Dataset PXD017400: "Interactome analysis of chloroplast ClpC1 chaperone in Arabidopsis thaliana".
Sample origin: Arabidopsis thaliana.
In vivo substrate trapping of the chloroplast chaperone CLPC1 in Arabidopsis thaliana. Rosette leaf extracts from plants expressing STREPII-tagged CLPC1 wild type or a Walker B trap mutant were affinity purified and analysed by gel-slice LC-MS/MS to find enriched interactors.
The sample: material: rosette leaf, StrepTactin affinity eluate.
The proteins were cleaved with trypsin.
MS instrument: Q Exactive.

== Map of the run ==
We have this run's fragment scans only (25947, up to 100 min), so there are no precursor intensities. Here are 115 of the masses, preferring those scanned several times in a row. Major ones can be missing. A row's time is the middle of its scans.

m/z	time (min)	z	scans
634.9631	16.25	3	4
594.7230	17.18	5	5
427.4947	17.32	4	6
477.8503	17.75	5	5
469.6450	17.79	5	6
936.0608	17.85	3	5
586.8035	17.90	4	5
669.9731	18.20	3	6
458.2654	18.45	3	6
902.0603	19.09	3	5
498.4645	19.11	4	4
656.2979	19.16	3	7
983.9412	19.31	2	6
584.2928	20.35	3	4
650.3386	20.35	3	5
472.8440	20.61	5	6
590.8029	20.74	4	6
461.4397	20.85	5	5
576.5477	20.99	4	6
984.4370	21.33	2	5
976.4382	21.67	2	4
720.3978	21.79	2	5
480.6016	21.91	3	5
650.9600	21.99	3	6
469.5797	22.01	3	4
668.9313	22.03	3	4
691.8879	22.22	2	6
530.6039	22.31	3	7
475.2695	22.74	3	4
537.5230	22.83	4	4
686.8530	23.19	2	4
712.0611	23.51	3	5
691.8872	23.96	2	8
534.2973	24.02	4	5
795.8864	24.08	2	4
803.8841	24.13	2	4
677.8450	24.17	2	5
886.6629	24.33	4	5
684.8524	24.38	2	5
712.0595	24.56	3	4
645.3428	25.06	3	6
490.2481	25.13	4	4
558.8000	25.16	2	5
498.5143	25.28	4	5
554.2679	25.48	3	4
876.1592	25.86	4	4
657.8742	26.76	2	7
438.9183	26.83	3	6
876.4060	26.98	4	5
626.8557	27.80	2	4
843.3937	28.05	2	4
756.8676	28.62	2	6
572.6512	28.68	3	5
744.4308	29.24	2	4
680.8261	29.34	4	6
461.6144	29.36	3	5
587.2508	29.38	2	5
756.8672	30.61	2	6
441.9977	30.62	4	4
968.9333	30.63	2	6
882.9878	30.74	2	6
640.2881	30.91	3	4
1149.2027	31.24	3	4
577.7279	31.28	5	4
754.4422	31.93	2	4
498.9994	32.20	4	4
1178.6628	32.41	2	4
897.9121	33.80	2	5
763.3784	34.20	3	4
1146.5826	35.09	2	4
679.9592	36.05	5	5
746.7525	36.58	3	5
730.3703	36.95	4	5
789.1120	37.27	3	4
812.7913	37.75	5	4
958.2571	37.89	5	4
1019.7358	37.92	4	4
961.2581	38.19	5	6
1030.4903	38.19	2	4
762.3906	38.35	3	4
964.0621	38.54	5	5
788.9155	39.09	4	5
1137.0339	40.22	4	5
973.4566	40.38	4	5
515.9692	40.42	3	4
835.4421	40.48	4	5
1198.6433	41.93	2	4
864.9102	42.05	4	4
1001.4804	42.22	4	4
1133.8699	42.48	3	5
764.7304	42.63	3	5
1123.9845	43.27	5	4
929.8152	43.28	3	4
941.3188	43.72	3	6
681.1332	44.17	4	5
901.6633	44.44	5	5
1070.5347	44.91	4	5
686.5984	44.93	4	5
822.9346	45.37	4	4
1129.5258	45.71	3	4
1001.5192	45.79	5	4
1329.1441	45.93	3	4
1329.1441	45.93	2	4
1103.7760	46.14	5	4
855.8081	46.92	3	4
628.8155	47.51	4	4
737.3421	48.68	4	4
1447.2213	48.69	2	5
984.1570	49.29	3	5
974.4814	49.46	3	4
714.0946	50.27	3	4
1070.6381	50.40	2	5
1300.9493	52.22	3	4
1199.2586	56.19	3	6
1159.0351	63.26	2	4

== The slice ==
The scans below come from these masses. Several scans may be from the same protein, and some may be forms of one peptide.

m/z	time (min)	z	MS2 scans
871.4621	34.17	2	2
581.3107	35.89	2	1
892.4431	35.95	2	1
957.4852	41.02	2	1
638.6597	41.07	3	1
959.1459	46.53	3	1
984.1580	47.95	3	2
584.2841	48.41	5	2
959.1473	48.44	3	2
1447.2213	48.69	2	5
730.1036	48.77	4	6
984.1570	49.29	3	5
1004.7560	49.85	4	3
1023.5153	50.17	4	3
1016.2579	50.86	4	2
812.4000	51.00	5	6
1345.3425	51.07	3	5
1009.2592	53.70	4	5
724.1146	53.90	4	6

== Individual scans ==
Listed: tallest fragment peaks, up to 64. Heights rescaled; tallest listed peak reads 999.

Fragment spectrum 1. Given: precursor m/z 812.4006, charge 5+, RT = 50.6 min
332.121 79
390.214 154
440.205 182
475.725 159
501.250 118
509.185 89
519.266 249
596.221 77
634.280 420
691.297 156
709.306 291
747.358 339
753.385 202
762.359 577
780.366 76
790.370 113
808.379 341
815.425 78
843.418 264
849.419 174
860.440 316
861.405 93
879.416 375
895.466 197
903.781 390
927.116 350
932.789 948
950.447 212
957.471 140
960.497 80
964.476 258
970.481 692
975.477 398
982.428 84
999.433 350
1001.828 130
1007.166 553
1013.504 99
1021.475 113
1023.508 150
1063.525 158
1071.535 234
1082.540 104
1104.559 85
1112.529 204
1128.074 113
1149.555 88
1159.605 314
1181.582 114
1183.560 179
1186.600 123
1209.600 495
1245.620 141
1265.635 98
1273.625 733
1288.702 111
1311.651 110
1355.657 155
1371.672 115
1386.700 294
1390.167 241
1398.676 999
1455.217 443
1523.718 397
Assignment: YTDESLVAAAQLSYQYISDRFLPDKAIDLIDEAGSR with an aluminium ion in place of three protons (+23.958 Da); the site is not settled (prob. 0.90)
Source protein: Chaperone protein ClpC1, chloroplastic (CLPC1, Q9FI56)
Assigned peaks:
y4+	390.214
y5-H2O+	501.250
b4+	509.185
b5+	596.221
y6+	634.280
b6-H2O+	691.297
b6+	709.306
y7+	747.358
y14++	762.359
b7-H2O+	790.370
b7+	808.379
y8-NH3+	843.418
y22+++	849.419
y8+	860.440
b8-H2O+	861.405
b8+	879.416
y23+++	903.781
y24+++	932.789
b9+	950.447
y17++	970.481
y9+	999.433
b10+	1021.475
y19++	1071.535
b29+++	1104.559
y10+	1112.529
y20++	1128.074
b11+	1149.555
y11+	1183.560
y21++	1209.600
b12-NH3+	1245.620
y22++	1273.625
y12+	1311.651
y24-NH3++	1390.167
y24++	1398.676
y25++	1455.217
y14+	1523.718

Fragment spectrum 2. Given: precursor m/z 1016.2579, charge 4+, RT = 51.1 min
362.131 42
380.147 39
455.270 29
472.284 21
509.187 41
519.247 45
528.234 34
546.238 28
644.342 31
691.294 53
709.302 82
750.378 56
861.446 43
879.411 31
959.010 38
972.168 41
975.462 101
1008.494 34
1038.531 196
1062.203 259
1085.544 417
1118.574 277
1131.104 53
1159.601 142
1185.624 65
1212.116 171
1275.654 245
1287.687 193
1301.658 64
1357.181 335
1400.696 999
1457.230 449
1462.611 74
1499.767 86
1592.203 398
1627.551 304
Assignment: YTDESLVAAAQLSYQYIS(fo)DRFLPDKAIDLIDEAGSR (prob. 0.35)
Source protein: Chaperone protein ClpC1, chloroplastic (CLPC1, Q9FI56), if the peptide is right
Assigned peaks:
b3-H2O+	362.131
b3+	380.147
b4+	509.187
y5+	519.247
y12++	644.342
b6-H2O+	691.294
b6+	709.302
y14++	750.378
b8+	879.411
y9+	975.462
y29+++	1085.544
y30+++	1118.574
y11+	1159.601
y22++	1275.654
y12+	1287.687
y23++	1357.181
y24++	1400.696
y25++	1457.230
y14+	1499.767

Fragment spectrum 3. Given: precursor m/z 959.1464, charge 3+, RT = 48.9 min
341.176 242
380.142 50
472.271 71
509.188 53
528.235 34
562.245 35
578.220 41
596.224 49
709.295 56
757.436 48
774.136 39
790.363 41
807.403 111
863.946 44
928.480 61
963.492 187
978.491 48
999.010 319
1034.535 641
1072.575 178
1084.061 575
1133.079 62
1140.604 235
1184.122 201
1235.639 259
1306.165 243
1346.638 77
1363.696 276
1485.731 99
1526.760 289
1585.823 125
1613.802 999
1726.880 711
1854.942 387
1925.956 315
Against scan 1, the neutral mass is about 1182.55 Da lighter. The peaks in common include that scan's b4+, b5+ and b6+. Shifted by that mass, divided by the ion's charge: scan 1's y14+ to 341.176 (y3+ here), y24++ to 807.403 (y13++ here), y25++ to 863.946 (y14++ here).
Assignment: YTDESLVAAAQLSYQYISDRFLPD(-h2o)K (prob. 0.85)
Source protein: Chaperone protein ClpC1, chloroplastic (CLPC1, Q9FI56)
Assigned peaks:
y3+	341.176
b3+	380.142
b4+	509.188
b5+	596.224
b6+	709.295
y6+	757.436
b7-H2O+	790.363
y13++	807.403
y14++	863.946
y16++	963.492
y17++	999.010
y18++	1034.535
y9+	1072.575
y19++	1084.061
y20++	1140.604
y21++	1184.122
y10+	1235.639
y23++	1306.165
y11+	1363.696
y12+	1526.760
y13+	1613.802
y14+	1726.880
y15+	1854.942
y16+	1925.956

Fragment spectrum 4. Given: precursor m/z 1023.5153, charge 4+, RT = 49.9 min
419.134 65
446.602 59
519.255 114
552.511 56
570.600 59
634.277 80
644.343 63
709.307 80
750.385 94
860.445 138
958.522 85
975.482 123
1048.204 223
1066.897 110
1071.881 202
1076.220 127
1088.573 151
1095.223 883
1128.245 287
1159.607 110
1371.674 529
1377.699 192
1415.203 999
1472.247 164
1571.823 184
Assignment: YTDESLVAAAQLSYQYISD(cam)RFLPDKAIDLIDEAGSR (prob. 0.30)
Source protein: Chaperone protein ClpC1, chloroplastic (CLPC1, Q9FI56), if the peptide is right
Assigned peaks:
y5+	519.255
y6+	634.277
y12++	644.343
b6+	709.307
y14++	750.385
y8+	860.445
y17++	958.522
y9+	975.482
y10+	1088.573
y29+++	1095.223
y30+++	1128.245
y11+	1159.607
y23++	1371.674
y24++	1415.203

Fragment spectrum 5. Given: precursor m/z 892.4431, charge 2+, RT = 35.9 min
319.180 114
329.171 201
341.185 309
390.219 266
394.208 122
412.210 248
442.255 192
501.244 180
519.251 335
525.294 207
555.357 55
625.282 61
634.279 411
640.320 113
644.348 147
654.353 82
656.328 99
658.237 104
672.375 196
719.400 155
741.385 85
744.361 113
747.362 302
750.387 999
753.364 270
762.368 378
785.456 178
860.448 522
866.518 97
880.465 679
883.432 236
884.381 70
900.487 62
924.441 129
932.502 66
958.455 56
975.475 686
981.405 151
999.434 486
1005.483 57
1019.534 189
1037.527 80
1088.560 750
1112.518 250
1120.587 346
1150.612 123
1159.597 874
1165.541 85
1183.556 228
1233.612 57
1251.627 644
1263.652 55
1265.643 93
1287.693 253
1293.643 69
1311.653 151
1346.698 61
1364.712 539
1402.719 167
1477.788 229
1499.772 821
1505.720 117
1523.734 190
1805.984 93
Assignment: not identified

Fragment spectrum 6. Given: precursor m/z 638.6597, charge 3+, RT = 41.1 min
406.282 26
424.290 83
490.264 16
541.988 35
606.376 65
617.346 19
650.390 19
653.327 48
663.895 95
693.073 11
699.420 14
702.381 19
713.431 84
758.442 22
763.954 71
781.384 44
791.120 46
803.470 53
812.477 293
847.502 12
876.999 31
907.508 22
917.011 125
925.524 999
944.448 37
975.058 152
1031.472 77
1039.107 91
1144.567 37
Assignment: ESLVAAAQLSYQYISDR (prob. 0.90)
Source protein: Chaperone protein ClpC1, chloroplastic (CLPC1, Q9FI56)
Assigned peaks:
y4+	490.264
y5+	653.327
y6+	781.384
y7+	944.448
y8+	1031.472
y9+	1144.567

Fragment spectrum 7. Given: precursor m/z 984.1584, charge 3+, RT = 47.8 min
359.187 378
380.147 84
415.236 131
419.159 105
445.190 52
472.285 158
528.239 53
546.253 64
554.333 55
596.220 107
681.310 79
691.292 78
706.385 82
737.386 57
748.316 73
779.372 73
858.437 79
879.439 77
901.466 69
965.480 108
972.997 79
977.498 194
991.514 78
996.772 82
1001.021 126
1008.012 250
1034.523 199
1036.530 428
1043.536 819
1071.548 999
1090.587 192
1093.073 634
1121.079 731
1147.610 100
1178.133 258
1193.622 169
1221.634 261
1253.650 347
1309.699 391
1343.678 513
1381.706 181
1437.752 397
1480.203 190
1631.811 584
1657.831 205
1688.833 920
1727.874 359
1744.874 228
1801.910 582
Assignment: unassigned

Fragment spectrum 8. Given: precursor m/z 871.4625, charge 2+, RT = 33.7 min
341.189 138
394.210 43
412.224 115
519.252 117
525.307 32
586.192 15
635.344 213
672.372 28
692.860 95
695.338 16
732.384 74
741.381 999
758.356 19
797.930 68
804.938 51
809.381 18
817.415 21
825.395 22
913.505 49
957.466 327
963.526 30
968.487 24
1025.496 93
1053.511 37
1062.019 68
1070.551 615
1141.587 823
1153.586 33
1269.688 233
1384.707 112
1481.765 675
Assignment: FLPDKAIDLID(-h2o)EAGSR (prob. 0.45); FLPDKAID(-h2o)LIDEAGSR (prob. 0.40)
Localization is not certain.
Source protein: Chaperone protein ClpC1, chloroplastic (CLPC1, Q9FI56) (or a close relative)
Assigned peaks (first sequence):
y5+	519.252
int PDKAI	525.307
y12++	635.344
b6+	672.372
y13++	692.860
b14-NH3++	732.384
y14++	741.381
y15++	797.930
y9+	957.466
y10-NH3+	1053.511
y10+	1070.551
y11+	1141.587
y12+	1269.688
y13+	1384.707
y14+	1481.765

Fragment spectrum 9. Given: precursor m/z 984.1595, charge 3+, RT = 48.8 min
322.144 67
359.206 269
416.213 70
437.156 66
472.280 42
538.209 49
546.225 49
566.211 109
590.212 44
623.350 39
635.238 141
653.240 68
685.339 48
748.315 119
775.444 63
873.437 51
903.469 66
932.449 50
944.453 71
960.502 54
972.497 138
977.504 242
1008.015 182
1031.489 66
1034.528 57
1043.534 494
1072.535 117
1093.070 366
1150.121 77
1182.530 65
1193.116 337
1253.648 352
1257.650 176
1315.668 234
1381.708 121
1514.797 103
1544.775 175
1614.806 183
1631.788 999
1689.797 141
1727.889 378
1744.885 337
Assignment: (cam)-YTDESLVAAAQLSYQYISDRFLPDK (prob. 0.65); YTD(cam)ESLVAAAQLSYQYISDRFLPDK (prob. 0.05)
Localization is not certain.
Source protein: Chaperone protein ClpC1, chloroplastic (CLPC1, Q9FI56), if the peptide is right
Assigned peaks (first sequence):
b2+	322.144
y4+	472.280
b4+	566.211
b5-H2O+	635.238
b5+	653.240
b6-H2O+	748.315
y6+	775.444
y7-NH3+	873.437
y16++	972.497
y8+	977.504
y17++	1008.015
y18-H2O++	1034.528
y18++	1043.534
y19++	1093.070
y21++	1193.116
y10+	1253.648
y22++	1257.650
y11+	1381.708
y12+	1544.775
y13+	1631.788
y14+	1744.885

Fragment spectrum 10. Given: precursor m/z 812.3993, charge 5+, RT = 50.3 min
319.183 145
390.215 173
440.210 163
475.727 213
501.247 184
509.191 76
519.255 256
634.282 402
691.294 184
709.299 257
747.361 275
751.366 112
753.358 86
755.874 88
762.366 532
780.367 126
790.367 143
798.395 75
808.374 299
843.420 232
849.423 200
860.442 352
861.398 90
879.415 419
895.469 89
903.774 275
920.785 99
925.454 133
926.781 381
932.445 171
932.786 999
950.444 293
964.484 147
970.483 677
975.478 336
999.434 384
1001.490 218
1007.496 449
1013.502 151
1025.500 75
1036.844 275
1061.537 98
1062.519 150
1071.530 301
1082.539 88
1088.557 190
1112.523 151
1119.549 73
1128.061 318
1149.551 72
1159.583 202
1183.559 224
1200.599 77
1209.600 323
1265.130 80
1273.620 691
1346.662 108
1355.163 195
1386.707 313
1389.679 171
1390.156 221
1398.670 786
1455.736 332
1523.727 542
Same precursor as scan 1 and at about the same time. Shared peaks include scan 1's y19++, y20++, y21++, y22++, y22+++, y23+++, y24++ and y24+++.
Assignment: YTDESLVAAAQLSYQYISDRFLPDKAIDLIDEAGSR + an aluminium ion in place of three protons (+23.958 Da) (site open) (prob. 0.90)
Source protein: Chaperone protein ClpC1, chloroplastic (CLPC1, Q9FI56)
Assigned peaks:
y4+	390.215
y5-H2O+	501.247
b4+	509.191
y5+	519.255
y6+	634.282
b6-H2O+	691.294
b6+	709.299
y7+	747.361
y14-H2O++	753.358
y14++	762.366
b7-H2O+	790.367
b7+	808.374
y8-NH3+	843.420
y22+++	849.423
y8+	860.442
b8-H2O+	861.398
b8+	879.415
y23+++	903.774
b9-H2O+	932.445
y24+++	932.786
b9+	950.444
y17++	970.483
y9+	999.434
y27+++	1036.844
y19-H2O++	1062.519
y19++	1071.530
y10+	1112.523
y20-NH3++	1119.549
y20++	1128.061
b11+	1149.551
y11+	1183.559
y21-H2O++	1200.599
y21++	1209.600
y22-NH3++	1265.130
y22++	1273.620
y23-NH3++	1346.662
y23++	1355.163
y24-H2O++	1389.679
y24-NH3++	1390.156
y24++	1398.670
y14+	1523.727

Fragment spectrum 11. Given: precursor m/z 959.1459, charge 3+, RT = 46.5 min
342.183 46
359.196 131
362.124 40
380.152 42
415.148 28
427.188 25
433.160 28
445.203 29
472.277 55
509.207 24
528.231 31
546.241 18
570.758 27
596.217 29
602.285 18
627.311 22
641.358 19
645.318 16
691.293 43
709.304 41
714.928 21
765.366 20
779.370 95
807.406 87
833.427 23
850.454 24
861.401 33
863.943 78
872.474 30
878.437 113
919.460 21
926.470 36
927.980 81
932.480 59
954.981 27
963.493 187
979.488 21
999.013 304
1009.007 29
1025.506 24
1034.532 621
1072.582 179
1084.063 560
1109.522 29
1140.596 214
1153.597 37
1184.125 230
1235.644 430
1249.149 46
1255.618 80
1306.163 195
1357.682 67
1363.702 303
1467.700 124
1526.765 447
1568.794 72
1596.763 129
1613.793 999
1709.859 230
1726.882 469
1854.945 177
The same precursor as scan 3, but 2 min earlier. A modification may sit on another residue here, which would move the fragments between the two sites. Shared peaks include that scan's y15+, y16++, y17++, y18++, y19++, y20++, y21++ and y23++.
Assignment: YTDESLVAAAQLSYQYISD(-h2o)RFLPDK (prob. 0.80); YTDESLVAAAQLSYQYIS(-h2o)DRFLPDK (prob. 0.05)
Localization is not certain.
Source protein: Chaperone protein ClpC1, chloroplastic (CLPC1, Q9FI56)
Assigned peaks (first sequence):
y3+	359.196
int TDES	433.160
y4+	472.277
b5+	596.217
b6-H2O+	691.293
b6+	709.304
y13++	807.406
b8-H2O+	861.401
y14++	863.943
y7+	872.474
y15-NH3++	919.460
y15++	927.980
y16-NH3++	954.981
y16++	963.493
y17++	999.013
y18++	1034.532
y9+	1072.582
y19++	1084.063
y20++	1140.596
y21++	1184.125
y10+	1235.644
y23++	1306.163
y11+	1363.702
y12+	1526.765
y13-NH3+	1596.763
y13+	1613.793
y14-NH3+	1709.859
y14+	1726.882
y15+	1854.945

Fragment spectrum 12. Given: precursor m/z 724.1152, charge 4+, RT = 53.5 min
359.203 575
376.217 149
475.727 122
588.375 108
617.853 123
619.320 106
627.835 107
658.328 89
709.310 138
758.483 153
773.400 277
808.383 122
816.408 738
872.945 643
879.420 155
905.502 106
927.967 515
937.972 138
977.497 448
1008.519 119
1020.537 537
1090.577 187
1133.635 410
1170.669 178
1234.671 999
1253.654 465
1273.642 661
Against scan 3, this peptide measures about 18.01 Da heavier. The peaks in common include that scan's b6+. Shifted by that mass, divided by the ion's charge: that scan's y9+ to 1090.577, y10+ to 1253.654, y13++ to 816.408, y14++ to 872.945.
Assignment: YTDESLVAAAQLSYQYISDRFLPDK (prob. 0.90)
Source protein: Chaperone protein ClpC1, chloroplastic (CLPC1, Q9FI56)
Assigned peaks:
b6+	709.310
b7+	808.383
y13++	816.408
y14++	872.945
b8+	879.420
y15-H2O++	927.967
y8+	977.497
y9+	1090.577
y10+	1253.654

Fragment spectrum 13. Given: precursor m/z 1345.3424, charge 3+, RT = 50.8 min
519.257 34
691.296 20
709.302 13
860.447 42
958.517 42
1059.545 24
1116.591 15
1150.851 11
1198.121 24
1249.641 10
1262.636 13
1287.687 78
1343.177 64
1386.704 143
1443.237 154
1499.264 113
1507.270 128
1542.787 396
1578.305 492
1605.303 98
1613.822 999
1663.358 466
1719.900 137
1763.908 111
Relative to scan 10, this peptide measures about 23.95 Da lighter. Shared peaks include that scan's b6+, y5+ and y8+. Moved by the same mass, divided by the ion's charge: scan 10's y17++ to 958.517, y19++ to 1059.545, y23++ to 1343.177, y24++ to 1386.704.
Assignment: YTDESLVAAAQLSYQYISDRFLPDKAIDLIDEAGSR (prob. 0.90)
Source protein: Chaperone protein ClpC1, chloroplastic (CLPC1, Q9FI56)
Assigned peaks:
y5+	519.257
b6-H2O+	691.296
b6+	709.302
y8+	860.447
y17++	958.517
y19++	1059.545
b12+	1262.636
y12+	1287.687
y23++	1343.177
y24++	1386.704
y25++	1443.237
y26++	1507.270
y27++	1542.787
y28++	1578.305
y29-NH3++	1605.303
y29++	1613.822
y30++	1663.358
y31++	1719.900

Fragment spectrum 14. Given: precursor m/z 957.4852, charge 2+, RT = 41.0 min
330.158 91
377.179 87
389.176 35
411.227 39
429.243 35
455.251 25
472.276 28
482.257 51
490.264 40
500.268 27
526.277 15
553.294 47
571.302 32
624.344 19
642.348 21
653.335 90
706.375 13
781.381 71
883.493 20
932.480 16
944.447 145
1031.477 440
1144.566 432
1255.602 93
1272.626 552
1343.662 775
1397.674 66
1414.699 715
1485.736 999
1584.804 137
The same neutral mass as scan 6, at another charge and at about the same time. Recurring here: that scan's y4+, y6+, y7+, y8+ and y9+.
Assignment: ESLVAAAQLSYQYISDR (prob. 0.99)
Source protein: Chaperone protein ClpC1, chloroplastic (CLPC1, Q9FI56)
Assigned peaks:
y3+	377.179
b4-H2O+	411.227
a5+	472.276
b5-H2O+	482.257
y4+	490.264
b5+	500.268
b6-H2O+	553.294
b7-H2O+	624.344
b7+	642.348
y6+	781.381
b9+	883.493
y7+	944.447
y8+	1031.477
y9+	1144.566
y10-NH3+	1255.602
y10+	1272.626
y11+	1343.662
y12-NH3+	1397.674
y12+	1414.699
y13+	1485.736
y14+	1584.804

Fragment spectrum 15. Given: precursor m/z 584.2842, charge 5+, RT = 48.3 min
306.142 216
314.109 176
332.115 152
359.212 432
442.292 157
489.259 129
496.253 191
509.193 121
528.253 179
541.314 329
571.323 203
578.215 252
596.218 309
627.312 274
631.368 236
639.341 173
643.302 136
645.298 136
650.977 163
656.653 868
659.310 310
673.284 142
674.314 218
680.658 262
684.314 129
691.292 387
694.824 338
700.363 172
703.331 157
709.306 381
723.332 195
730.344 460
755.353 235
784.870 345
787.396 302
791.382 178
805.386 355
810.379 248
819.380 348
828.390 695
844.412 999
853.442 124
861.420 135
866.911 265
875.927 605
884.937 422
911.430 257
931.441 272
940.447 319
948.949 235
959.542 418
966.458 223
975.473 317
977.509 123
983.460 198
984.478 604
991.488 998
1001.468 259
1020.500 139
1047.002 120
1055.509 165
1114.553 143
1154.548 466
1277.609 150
Against scan 12, the neutral mass is about 23.95 Da heavier. The peaks in common include that scan's b6+. Moved by the same mass, divided by the ion's charge: scan 12's y8+ to 1001.468, y9+ to 1114.553, y10+ to 1277.609, y13++ to 828.390, y14++ to 884.937.
Assignment: YTDESLVAAAQLSYQYISDRFLPDK + an aluminium ion in place of three protons (+23.958 Da) (site open) (prob. 0.90)
Source protein: Chaperone protein ClpC1, chloroplastic (CLPC1, Q9FI56)
Assigned peaks:
b4+	509.193
b5-H2O+	578.215
b5+	596.218
y5+	643.302
y16+++	656.653
b6-H2O+	691.292
y11-NH3++	694.824
y11++	703.331
b6+	709.306
y12++	784.870
y13-H2O++	819.380
y13++	828.390
y14-H2O++	875.927
y14++	884.937
y15-NH3++	940.447
y15++	948.949
y16-H2O++	975.473
y8-H2O+	983.460
y16++	984.478
y8+	1001.468
y18-NH3++	1047.002
y18++	1055.509
y9+	1114.553
y10+	1277.609

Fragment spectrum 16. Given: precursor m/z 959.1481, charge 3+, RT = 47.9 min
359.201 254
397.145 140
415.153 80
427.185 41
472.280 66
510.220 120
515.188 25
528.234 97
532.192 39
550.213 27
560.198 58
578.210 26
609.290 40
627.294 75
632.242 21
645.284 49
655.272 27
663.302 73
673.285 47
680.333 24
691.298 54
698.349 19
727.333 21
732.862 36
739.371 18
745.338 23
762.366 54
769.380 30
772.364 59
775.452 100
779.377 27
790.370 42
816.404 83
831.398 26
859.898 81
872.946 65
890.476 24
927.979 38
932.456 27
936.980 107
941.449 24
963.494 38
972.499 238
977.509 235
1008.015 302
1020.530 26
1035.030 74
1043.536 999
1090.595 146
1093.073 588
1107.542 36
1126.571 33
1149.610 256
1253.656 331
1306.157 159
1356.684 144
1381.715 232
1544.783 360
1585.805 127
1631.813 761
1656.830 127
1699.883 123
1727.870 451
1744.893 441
Assignment: YTD(-h2o)ESLVAAAQLSYQYISDRFLPDK (prob. 0.50); YTDE(-h2o)SLVAAAQLSYQYISDRFLPDK (prob. 0.25); YTDES(-h2o)LVAAAQLSYQYISDRFLPDK (prob. 0.10)
Localization is not certain.
Source protein: Chaperone protein ClpC1, chloroplastic (CLPC1, Q9FI56)
Assigned peaks (first sequence):
int D(-h2o)ESL	427.185
y4+	472.280
a5+	550.213
b5-H2O+	560.198
b5+	578.210
a6+	663.302
b6-H2O+	673.285
b6+	691.298
a7+	762.366
y6+	775.452
b7+	790.370
y13++	816.404
y14++	872.946
y7+	890.476
y15-H2O++	927.979
y15++	936.980
y16-H2O++	963.494
y16++	972.499
y8+	977.509
y17++	1008.015
y18-NH3++	1035.030
y18++	1043.536
y9+	1090.595
y19++	1093.073
y20++	1149.610
y10+	1253.656
y23++	1306.157
y24++	1356.684
y11+	1381.715
y12+	1544.783
y13+	1631.813
y14-NH3+	1727.870
y14+	1744.893

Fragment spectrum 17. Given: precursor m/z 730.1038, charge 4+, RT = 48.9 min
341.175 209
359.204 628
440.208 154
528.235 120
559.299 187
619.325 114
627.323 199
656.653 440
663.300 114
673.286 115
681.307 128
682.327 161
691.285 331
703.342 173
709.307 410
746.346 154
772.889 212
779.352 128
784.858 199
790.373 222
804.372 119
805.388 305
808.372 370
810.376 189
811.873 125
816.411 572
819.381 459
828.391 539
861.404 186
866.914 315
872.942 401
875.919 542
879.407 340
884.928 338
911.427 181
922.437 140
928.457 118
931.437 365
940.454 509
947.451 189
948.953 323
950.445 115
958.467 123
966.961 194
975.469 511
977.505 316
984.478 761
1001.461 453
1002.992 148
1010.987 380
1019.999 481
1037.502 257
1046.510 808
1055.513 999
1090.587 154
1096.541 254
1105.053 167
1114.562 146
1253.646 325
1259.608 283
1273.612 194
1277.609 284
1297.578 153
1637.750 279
The same neutral mass as scan 15, at another charge. Shared peaks include that scan's y11++, y12++, y13++, y14++, y15++, y16++, y16+++ and y18++.
Assignment: YTDESLVAAAQLSYQYISDRFLPDK plus an aluminium ion in place of three protons (+23.958 Da), site not determined (prob. 0.90)
Source protein: Chaperone protein ClpC1, chloroplastic (CLPC1, Q9FI56)
Assigned peaks:
y16+++	656.653
a6+	681.307
b6-H2O+	691.285
y11++	703.342
b6+	709.307
y12++	784.858
b7-H2O+	790.373
b7+	808.372
y13-H2O++	819.381
y13++	828.391
b8-H2O+	861.404
y14-H2O++	875.919
b8+	879.407
y14++	884.928
y15-NH3++	940.454
y15++	948.953
b9+	950.445
y16-H2O++	975.469
y16++	984.478
y8+	1001.461
y17-H2O++	1010.987
y17++	1019.999
y18-H2O++	1046.510
y18++	1055.513
y9-H2O+	1096.541
y19++	1105.053
y9+	1114.562
y10-H2O+	1259.608
y10+	1277.609
y13-H2O+	1637.750

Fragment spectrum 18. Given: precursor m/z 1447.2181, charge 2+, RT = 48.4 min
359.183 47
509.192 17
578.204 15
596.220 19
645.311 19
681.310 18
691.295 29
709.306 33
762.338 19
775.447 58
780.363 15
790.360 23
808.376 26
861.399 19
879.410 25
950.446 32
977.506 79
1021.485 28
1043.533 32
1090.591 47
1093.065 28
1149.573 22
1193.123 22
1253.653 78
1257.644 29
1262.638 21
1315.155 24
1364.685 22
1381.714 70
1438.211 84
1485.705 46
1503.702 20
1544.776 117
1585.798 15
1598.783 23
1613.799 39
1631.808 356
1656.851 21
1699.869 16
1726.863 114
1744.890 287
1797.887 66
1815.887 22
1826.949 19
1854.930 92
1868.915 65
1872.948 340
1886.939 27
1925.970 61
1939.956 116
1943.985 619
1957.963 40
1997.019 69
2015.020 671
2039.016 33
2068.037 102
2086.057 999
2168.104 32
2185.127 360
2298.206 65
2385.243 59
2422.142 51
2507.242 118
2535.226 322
Same neutral mass as scan 12, at another charge, but 5 min earlier. Shared peaks include scan 12's b6+, b7+, b8+, y8+, y9+ and y10+.
Assignment: YTDESLVAAAQLSYQYISDRFLPDK (prob. 0.99)
Source protein: Chaperone protein ClpC1, chloroplastic (CLPC1, Q9FI56)
Assigned peaks:
b4+	509.192
b5-H2O+	578.204
b5+	596.220
a6+	681.310
b6-H2O+	691.295
b6+	709.306
y6+	775.447
b7-H2O+	790.360
b7+	808.376
b8-H2O+	861.399
b8+	879.410
b9+	950.446
y8+	977.506
b10+	1021.485
y18++	1043.533
y9+	1090.591
y19++	1093.065
y21++	1193.123
y10+	1253.653
y22++	1257.644
b12+	1262.638
y23++	1315.155
y11-NH3+	1364.685
y11+	1381.714
prec-H2O++	1438.211
y12+	1544.776
y13-H2O+	1613.799
y13+	1631.808
y14-H2O+	1726.863
y14+	1744.890
y15-H2O+	1854.930
y15+	1872.948
y16-H2O+	1925.970
y16+	1943.985
y17-H2O+	1997.019
y17+	2015.020
y18-H2O+	2068.037
y18+	2086.057
y19-NH3+	2168.104
y19+	2185.127
y20+	2298.206
y21+	2385.243
b21+	2422.142
a22+	2507.242
b22+	2535.226

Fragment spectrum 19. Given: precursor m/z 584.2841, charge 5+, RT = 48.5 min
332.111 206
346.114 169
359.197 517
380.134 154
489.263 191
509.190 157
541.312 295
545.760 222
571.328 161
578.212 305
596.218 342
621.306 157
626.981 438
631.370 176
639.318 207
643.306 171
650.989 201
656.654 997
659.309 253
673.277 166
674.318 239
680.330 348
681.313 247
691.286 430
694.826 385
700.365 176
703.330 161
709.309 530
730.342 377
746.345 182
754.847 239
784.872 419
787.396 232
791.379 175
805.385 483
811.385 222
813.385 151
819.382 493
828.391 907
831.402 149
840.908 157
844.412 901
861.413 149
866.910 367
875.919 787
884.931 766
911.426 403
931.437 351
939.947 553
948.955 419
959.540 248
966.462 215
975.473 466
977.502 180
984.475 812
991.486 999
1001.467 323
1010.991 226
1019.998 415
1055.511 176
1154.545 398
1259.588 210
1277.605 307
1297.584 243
The same precursor as scan 15 and at about the same time. A modification may sit on another residue here, which would move the fragments between the two sites. Recurring here: that scan's y11++, y12++, y13++, y14++, y15++, y16++, y16+++ and y18++.
Assignment: YTDESLVAAAQLSYQYISDRFLPDK plus an aluminium ion in place of three protons (+23.958 Da), site not determined (prob. 0.90)
Source protein: Chaperone protein ClpC1, chloroplastic (CLPC1, Q9FI56)
Assigned peaks:
int DES	332.111
y3+	359.197
b4+	509.190
b5-H2O+	578.212
b5+	596.218
y10++	639.318
y16+++	656.654
y17+++	680.330
a6+	681.313
b6-H2O+	691.286
y11-NH3++	694.826
y11++	703.330
b6+	709.309
y12++	784.872
y13-H2O++	819.382
y13++	828.391
b8-H2O+	861.413
y14-H2O++	875.919
y14++	884.931
y15-H2O++	939.947
y15++	948.955
y16-H2O++	975.473
y16++	984.475
y8+	1001.467
y17-H2O++	1010.991
y17++	1019.998
y18++	1055.511
y10-H2O+	1259.588
y10+	1277.605

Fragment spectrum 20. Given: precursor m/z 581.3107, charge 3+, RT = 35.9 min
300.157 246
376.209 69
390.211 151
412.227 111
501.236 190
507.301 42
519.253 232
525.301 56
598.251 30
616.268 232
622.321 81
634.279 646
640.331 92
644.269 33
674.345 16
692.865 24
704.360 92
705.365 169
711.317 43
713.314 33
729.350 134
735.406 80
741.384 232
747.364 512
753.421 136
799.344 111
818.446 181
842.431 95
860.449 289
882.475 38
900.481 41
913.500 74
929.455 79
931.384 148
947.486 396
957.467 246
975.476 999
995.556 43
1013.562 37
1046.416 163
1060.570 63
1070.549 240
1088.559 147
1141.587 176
Assignment: no peptide assigned

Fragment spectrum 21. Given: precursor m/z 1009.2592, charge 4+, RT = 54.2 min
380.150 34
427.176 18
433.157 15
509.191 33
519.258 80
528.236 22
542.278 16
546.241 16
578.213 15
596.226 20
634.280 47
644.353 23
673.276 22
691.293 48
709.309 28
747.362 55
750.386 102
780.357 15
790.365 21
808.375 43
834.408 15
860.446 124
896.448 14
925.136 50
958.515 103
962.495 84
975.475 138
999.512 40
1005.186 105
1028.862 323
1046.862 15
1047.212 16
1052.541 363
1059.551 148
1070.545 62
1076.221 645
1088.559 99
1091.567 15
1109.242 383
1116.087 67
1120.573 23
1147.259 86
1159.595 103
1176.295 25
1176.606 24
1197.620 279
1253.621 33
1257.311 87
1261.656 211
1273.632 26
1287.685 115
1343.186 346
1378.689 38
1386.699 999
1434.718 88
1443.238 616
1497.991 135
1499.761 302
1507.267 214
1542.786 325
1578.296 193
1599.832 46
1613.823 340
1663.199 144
Same neutral mass as scan 13, in a different charge state, but 3 min later. Recurring here: scan 13's y19++, y23++, y24++, y25++, y26++, y27++, y28++ and y29++.
Assignment: YTDESLVAAAQLSYQYISDRFLPDKAIDLIDEAGSR (prob. 0.99)
Source protein: Chaperone protein ClpC1, chloroplastic (CLPC1, Q9FI56)
Assigned peaks:
b3+	380.150
int TDES	433.157
b4+	509.191
y5+	519.258
b5-H2O+	578.213
b5+	596.226
y6+	634.280
y12++	644.353
b6-H2O+	691.293
b6+	709.309
y7+	747.362
y14++	750.386
b7-H2O+	790.365
b7+	808.375
y8+	860.446
y17++	958.515
y25+++	962.495
y9+	975.475
y26+++	1005.186
y27+++	1028.862
y28+++	1052.541
y19++	1059.551
y10-H2O+	1070.545
y29+++	1076.221
y10+	1088.559
y30+++	1109.242
y20++	1116.087
y11+	1159.595
y21++	1197.620
y34+++	1257.311
y22++	1261.656
y12+	1287.685
y23++	1343.186
y24++	1386.699
y25-NH3++	1434.718
y25++	1443.238
y14+	1499.761
y26++	1507.267
y27++	1542.786
y28++	1578.296
y29++	1613.823

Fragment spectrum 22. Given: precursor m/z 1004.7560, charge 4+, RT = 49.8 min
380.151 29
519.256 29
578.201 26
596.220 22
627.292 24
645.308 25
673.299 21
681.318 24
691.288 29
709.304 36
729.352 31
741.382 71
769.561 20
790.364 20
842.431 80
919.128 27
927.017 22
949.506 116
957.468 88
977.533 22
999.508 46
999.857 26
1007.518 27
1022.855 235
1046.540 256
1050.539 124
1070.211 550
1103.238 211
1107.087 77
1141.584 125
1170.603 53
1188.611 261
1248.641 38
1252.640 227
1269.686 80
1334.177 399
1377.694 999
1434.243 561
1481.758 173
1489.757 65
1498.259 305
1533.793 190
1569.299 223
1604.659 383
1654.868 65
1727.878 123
Relative to scan 13, the neutral mass is about 18.01 Da lighter. Shared peaks include that scan's b6+ and y5+. Moved by the same mass, divided by the ion's charge: scan 13's y8+ to 842.431, y12+ to 1269.686, y17++ to 949.506, y19++ to 1050.539, y23++ to 1334.177.
Assignment: YTDESLVAAAQLSYQYISDRFLPDKAIDLID(-h2o)EAGSR (prob. 0.80); YTDESLVAAAQLSYQYISDRFLPDKAIDLIDE(-h2o)AGSR (prob. 0.05)
Localization is not certain.
Source protein: Chaperone protein ClpC1, chloroplastic (CLPC1, Q9FI56)
Assigned peaks (first sequence):
b3+	380.151
y5+	519.256
b5-H2O+	578.201
b5+	596.220
b6-H2O+	691.288
b6+	709.304
y7+	729.352
y14++	741.382
b7-H2O+	790.364
y8+	842.431
y17++	949.506
y9+	957.468
y27+++	1022.855
y28+++	1046.540
y19++	1050.539
y29+++	1070.211
y30+++	1103.238
y20++	1107.087
y11+	1141.584
y21++	1188.611
y22++	1252.640
y12+	1269.686
y23++	1334.177
y24++	1377.694
y25++	1434.243
y14+	1481.758
y26-NH3++	1489.757
y26++	1498.259
y27++	1533.793
y28++	1569.299

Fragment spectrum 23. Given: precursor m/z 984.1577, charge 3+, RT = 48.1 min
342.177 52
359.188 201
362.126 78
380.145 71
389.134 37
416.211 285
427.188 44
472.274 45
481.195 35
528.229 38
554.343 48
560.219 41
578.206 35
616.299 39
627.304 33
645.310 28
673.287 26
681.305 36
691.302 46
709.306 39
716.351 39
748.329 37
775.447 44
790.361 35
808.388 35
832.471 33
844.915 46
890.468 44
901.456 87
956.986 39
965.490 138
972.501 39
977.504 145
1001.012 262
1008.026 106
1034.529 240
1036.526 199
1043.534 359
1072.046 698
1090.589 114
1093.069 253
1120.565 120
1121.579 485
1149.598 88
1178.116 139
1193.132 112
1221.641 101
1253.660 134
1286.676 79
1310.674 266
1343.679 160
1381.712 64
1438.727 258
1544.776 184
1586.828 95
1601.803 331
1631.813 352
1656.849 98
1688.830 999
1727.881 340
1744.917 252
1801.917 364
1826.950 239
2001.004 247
Assignment: no confident match

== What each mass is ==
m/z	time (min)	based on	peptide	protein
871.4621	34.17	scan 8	FLPDKAIDLID(-h2o)EAGSR (site uncertain)	CLPC1 (or a close relative)
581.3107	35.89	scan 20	no label	-
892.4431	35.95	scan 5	no label	-
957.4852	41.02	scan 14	ESLVAAAQLSYQYISDR	CLPC1
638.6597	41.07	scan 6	ESLVAAAQLSYQYISDR	CLPC1
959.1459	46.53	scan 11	YTDESLVAAAQLSYQYISD(-h2o)RFLPDK (site uncertain)	CLPC1
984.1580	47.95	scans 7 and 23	no label	-
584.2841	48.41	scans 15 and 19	YTDESLVAAAQLSYQYISDRFLPDK + an aluminium ion in place of three protons (+23.958 Da) (site open)	CLPC1
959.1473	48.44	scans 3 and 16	YTDESLVAAAQLSYQYISDRFLPD(-h2o)K	CLPC1
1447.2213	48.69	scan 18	YTDESLVAAAQLSYQYISDRFLPDK	CLPC1
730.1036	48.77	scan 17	YTDESLVAAAQLSYQYISDRFLPDK plus an aluminium ion in place of three protons (+23.958 Da), site not determined	CLPC1
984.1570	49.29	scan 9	(cam)-YTDESLVAAAQLSYQYISDRFLPDK (uncertain)	CLPC1, if the peptide is right
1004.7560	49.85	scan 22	YTDESLVAAAQLSYQYISDRFLPDKAIDLID(-h2o)EAGSR (site uncertain)	CLPC1
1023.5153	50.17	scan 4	YTDESLVAAAQLSYQYISD(cam)RFLPDKAIDLIDEAGSR (only a guess)	CLPC1, if the peptide is right
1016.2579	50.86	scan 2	YTDESLVAAAQLSYQYIS(fo)DRFLPDKAIDLIDEAGSR (only a guess)	CLPC1, if the peptide is right
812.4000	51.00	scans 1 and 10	YTDESLVAAAQLSYQYISDRFLPDKAIDLIDEAGSR plus an aluminium ion in place of three protons (+23.958 Da), site not determined	CLPC1
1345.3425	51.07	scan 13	YTDESLVAAAQLSYQYISDRFLPDKAIDLIDEAGSR	CLPC1
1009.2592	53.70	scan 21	YTDESLVAAAQLSYQYISDRFLPDKAIDLIDEAGSR	CLPC1
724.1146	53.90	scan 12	YTDESLVAAAQLSYQYISDRFLPDK	CLPC1

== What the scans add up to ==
- Scans 1, 3, 6, 8, 10, 11, 12, 13, 14, 15, 16, 17, 18, 19, 21 and 22: 4 peptides of Chaperone protein ClpC1, chloroplastic (CLPC1, Q9FI56). These scans cover residues 460-495 of its 929 residues. 1 of the peptides could also come from a close relative. Scans 2, 4 and 9 may belong here too.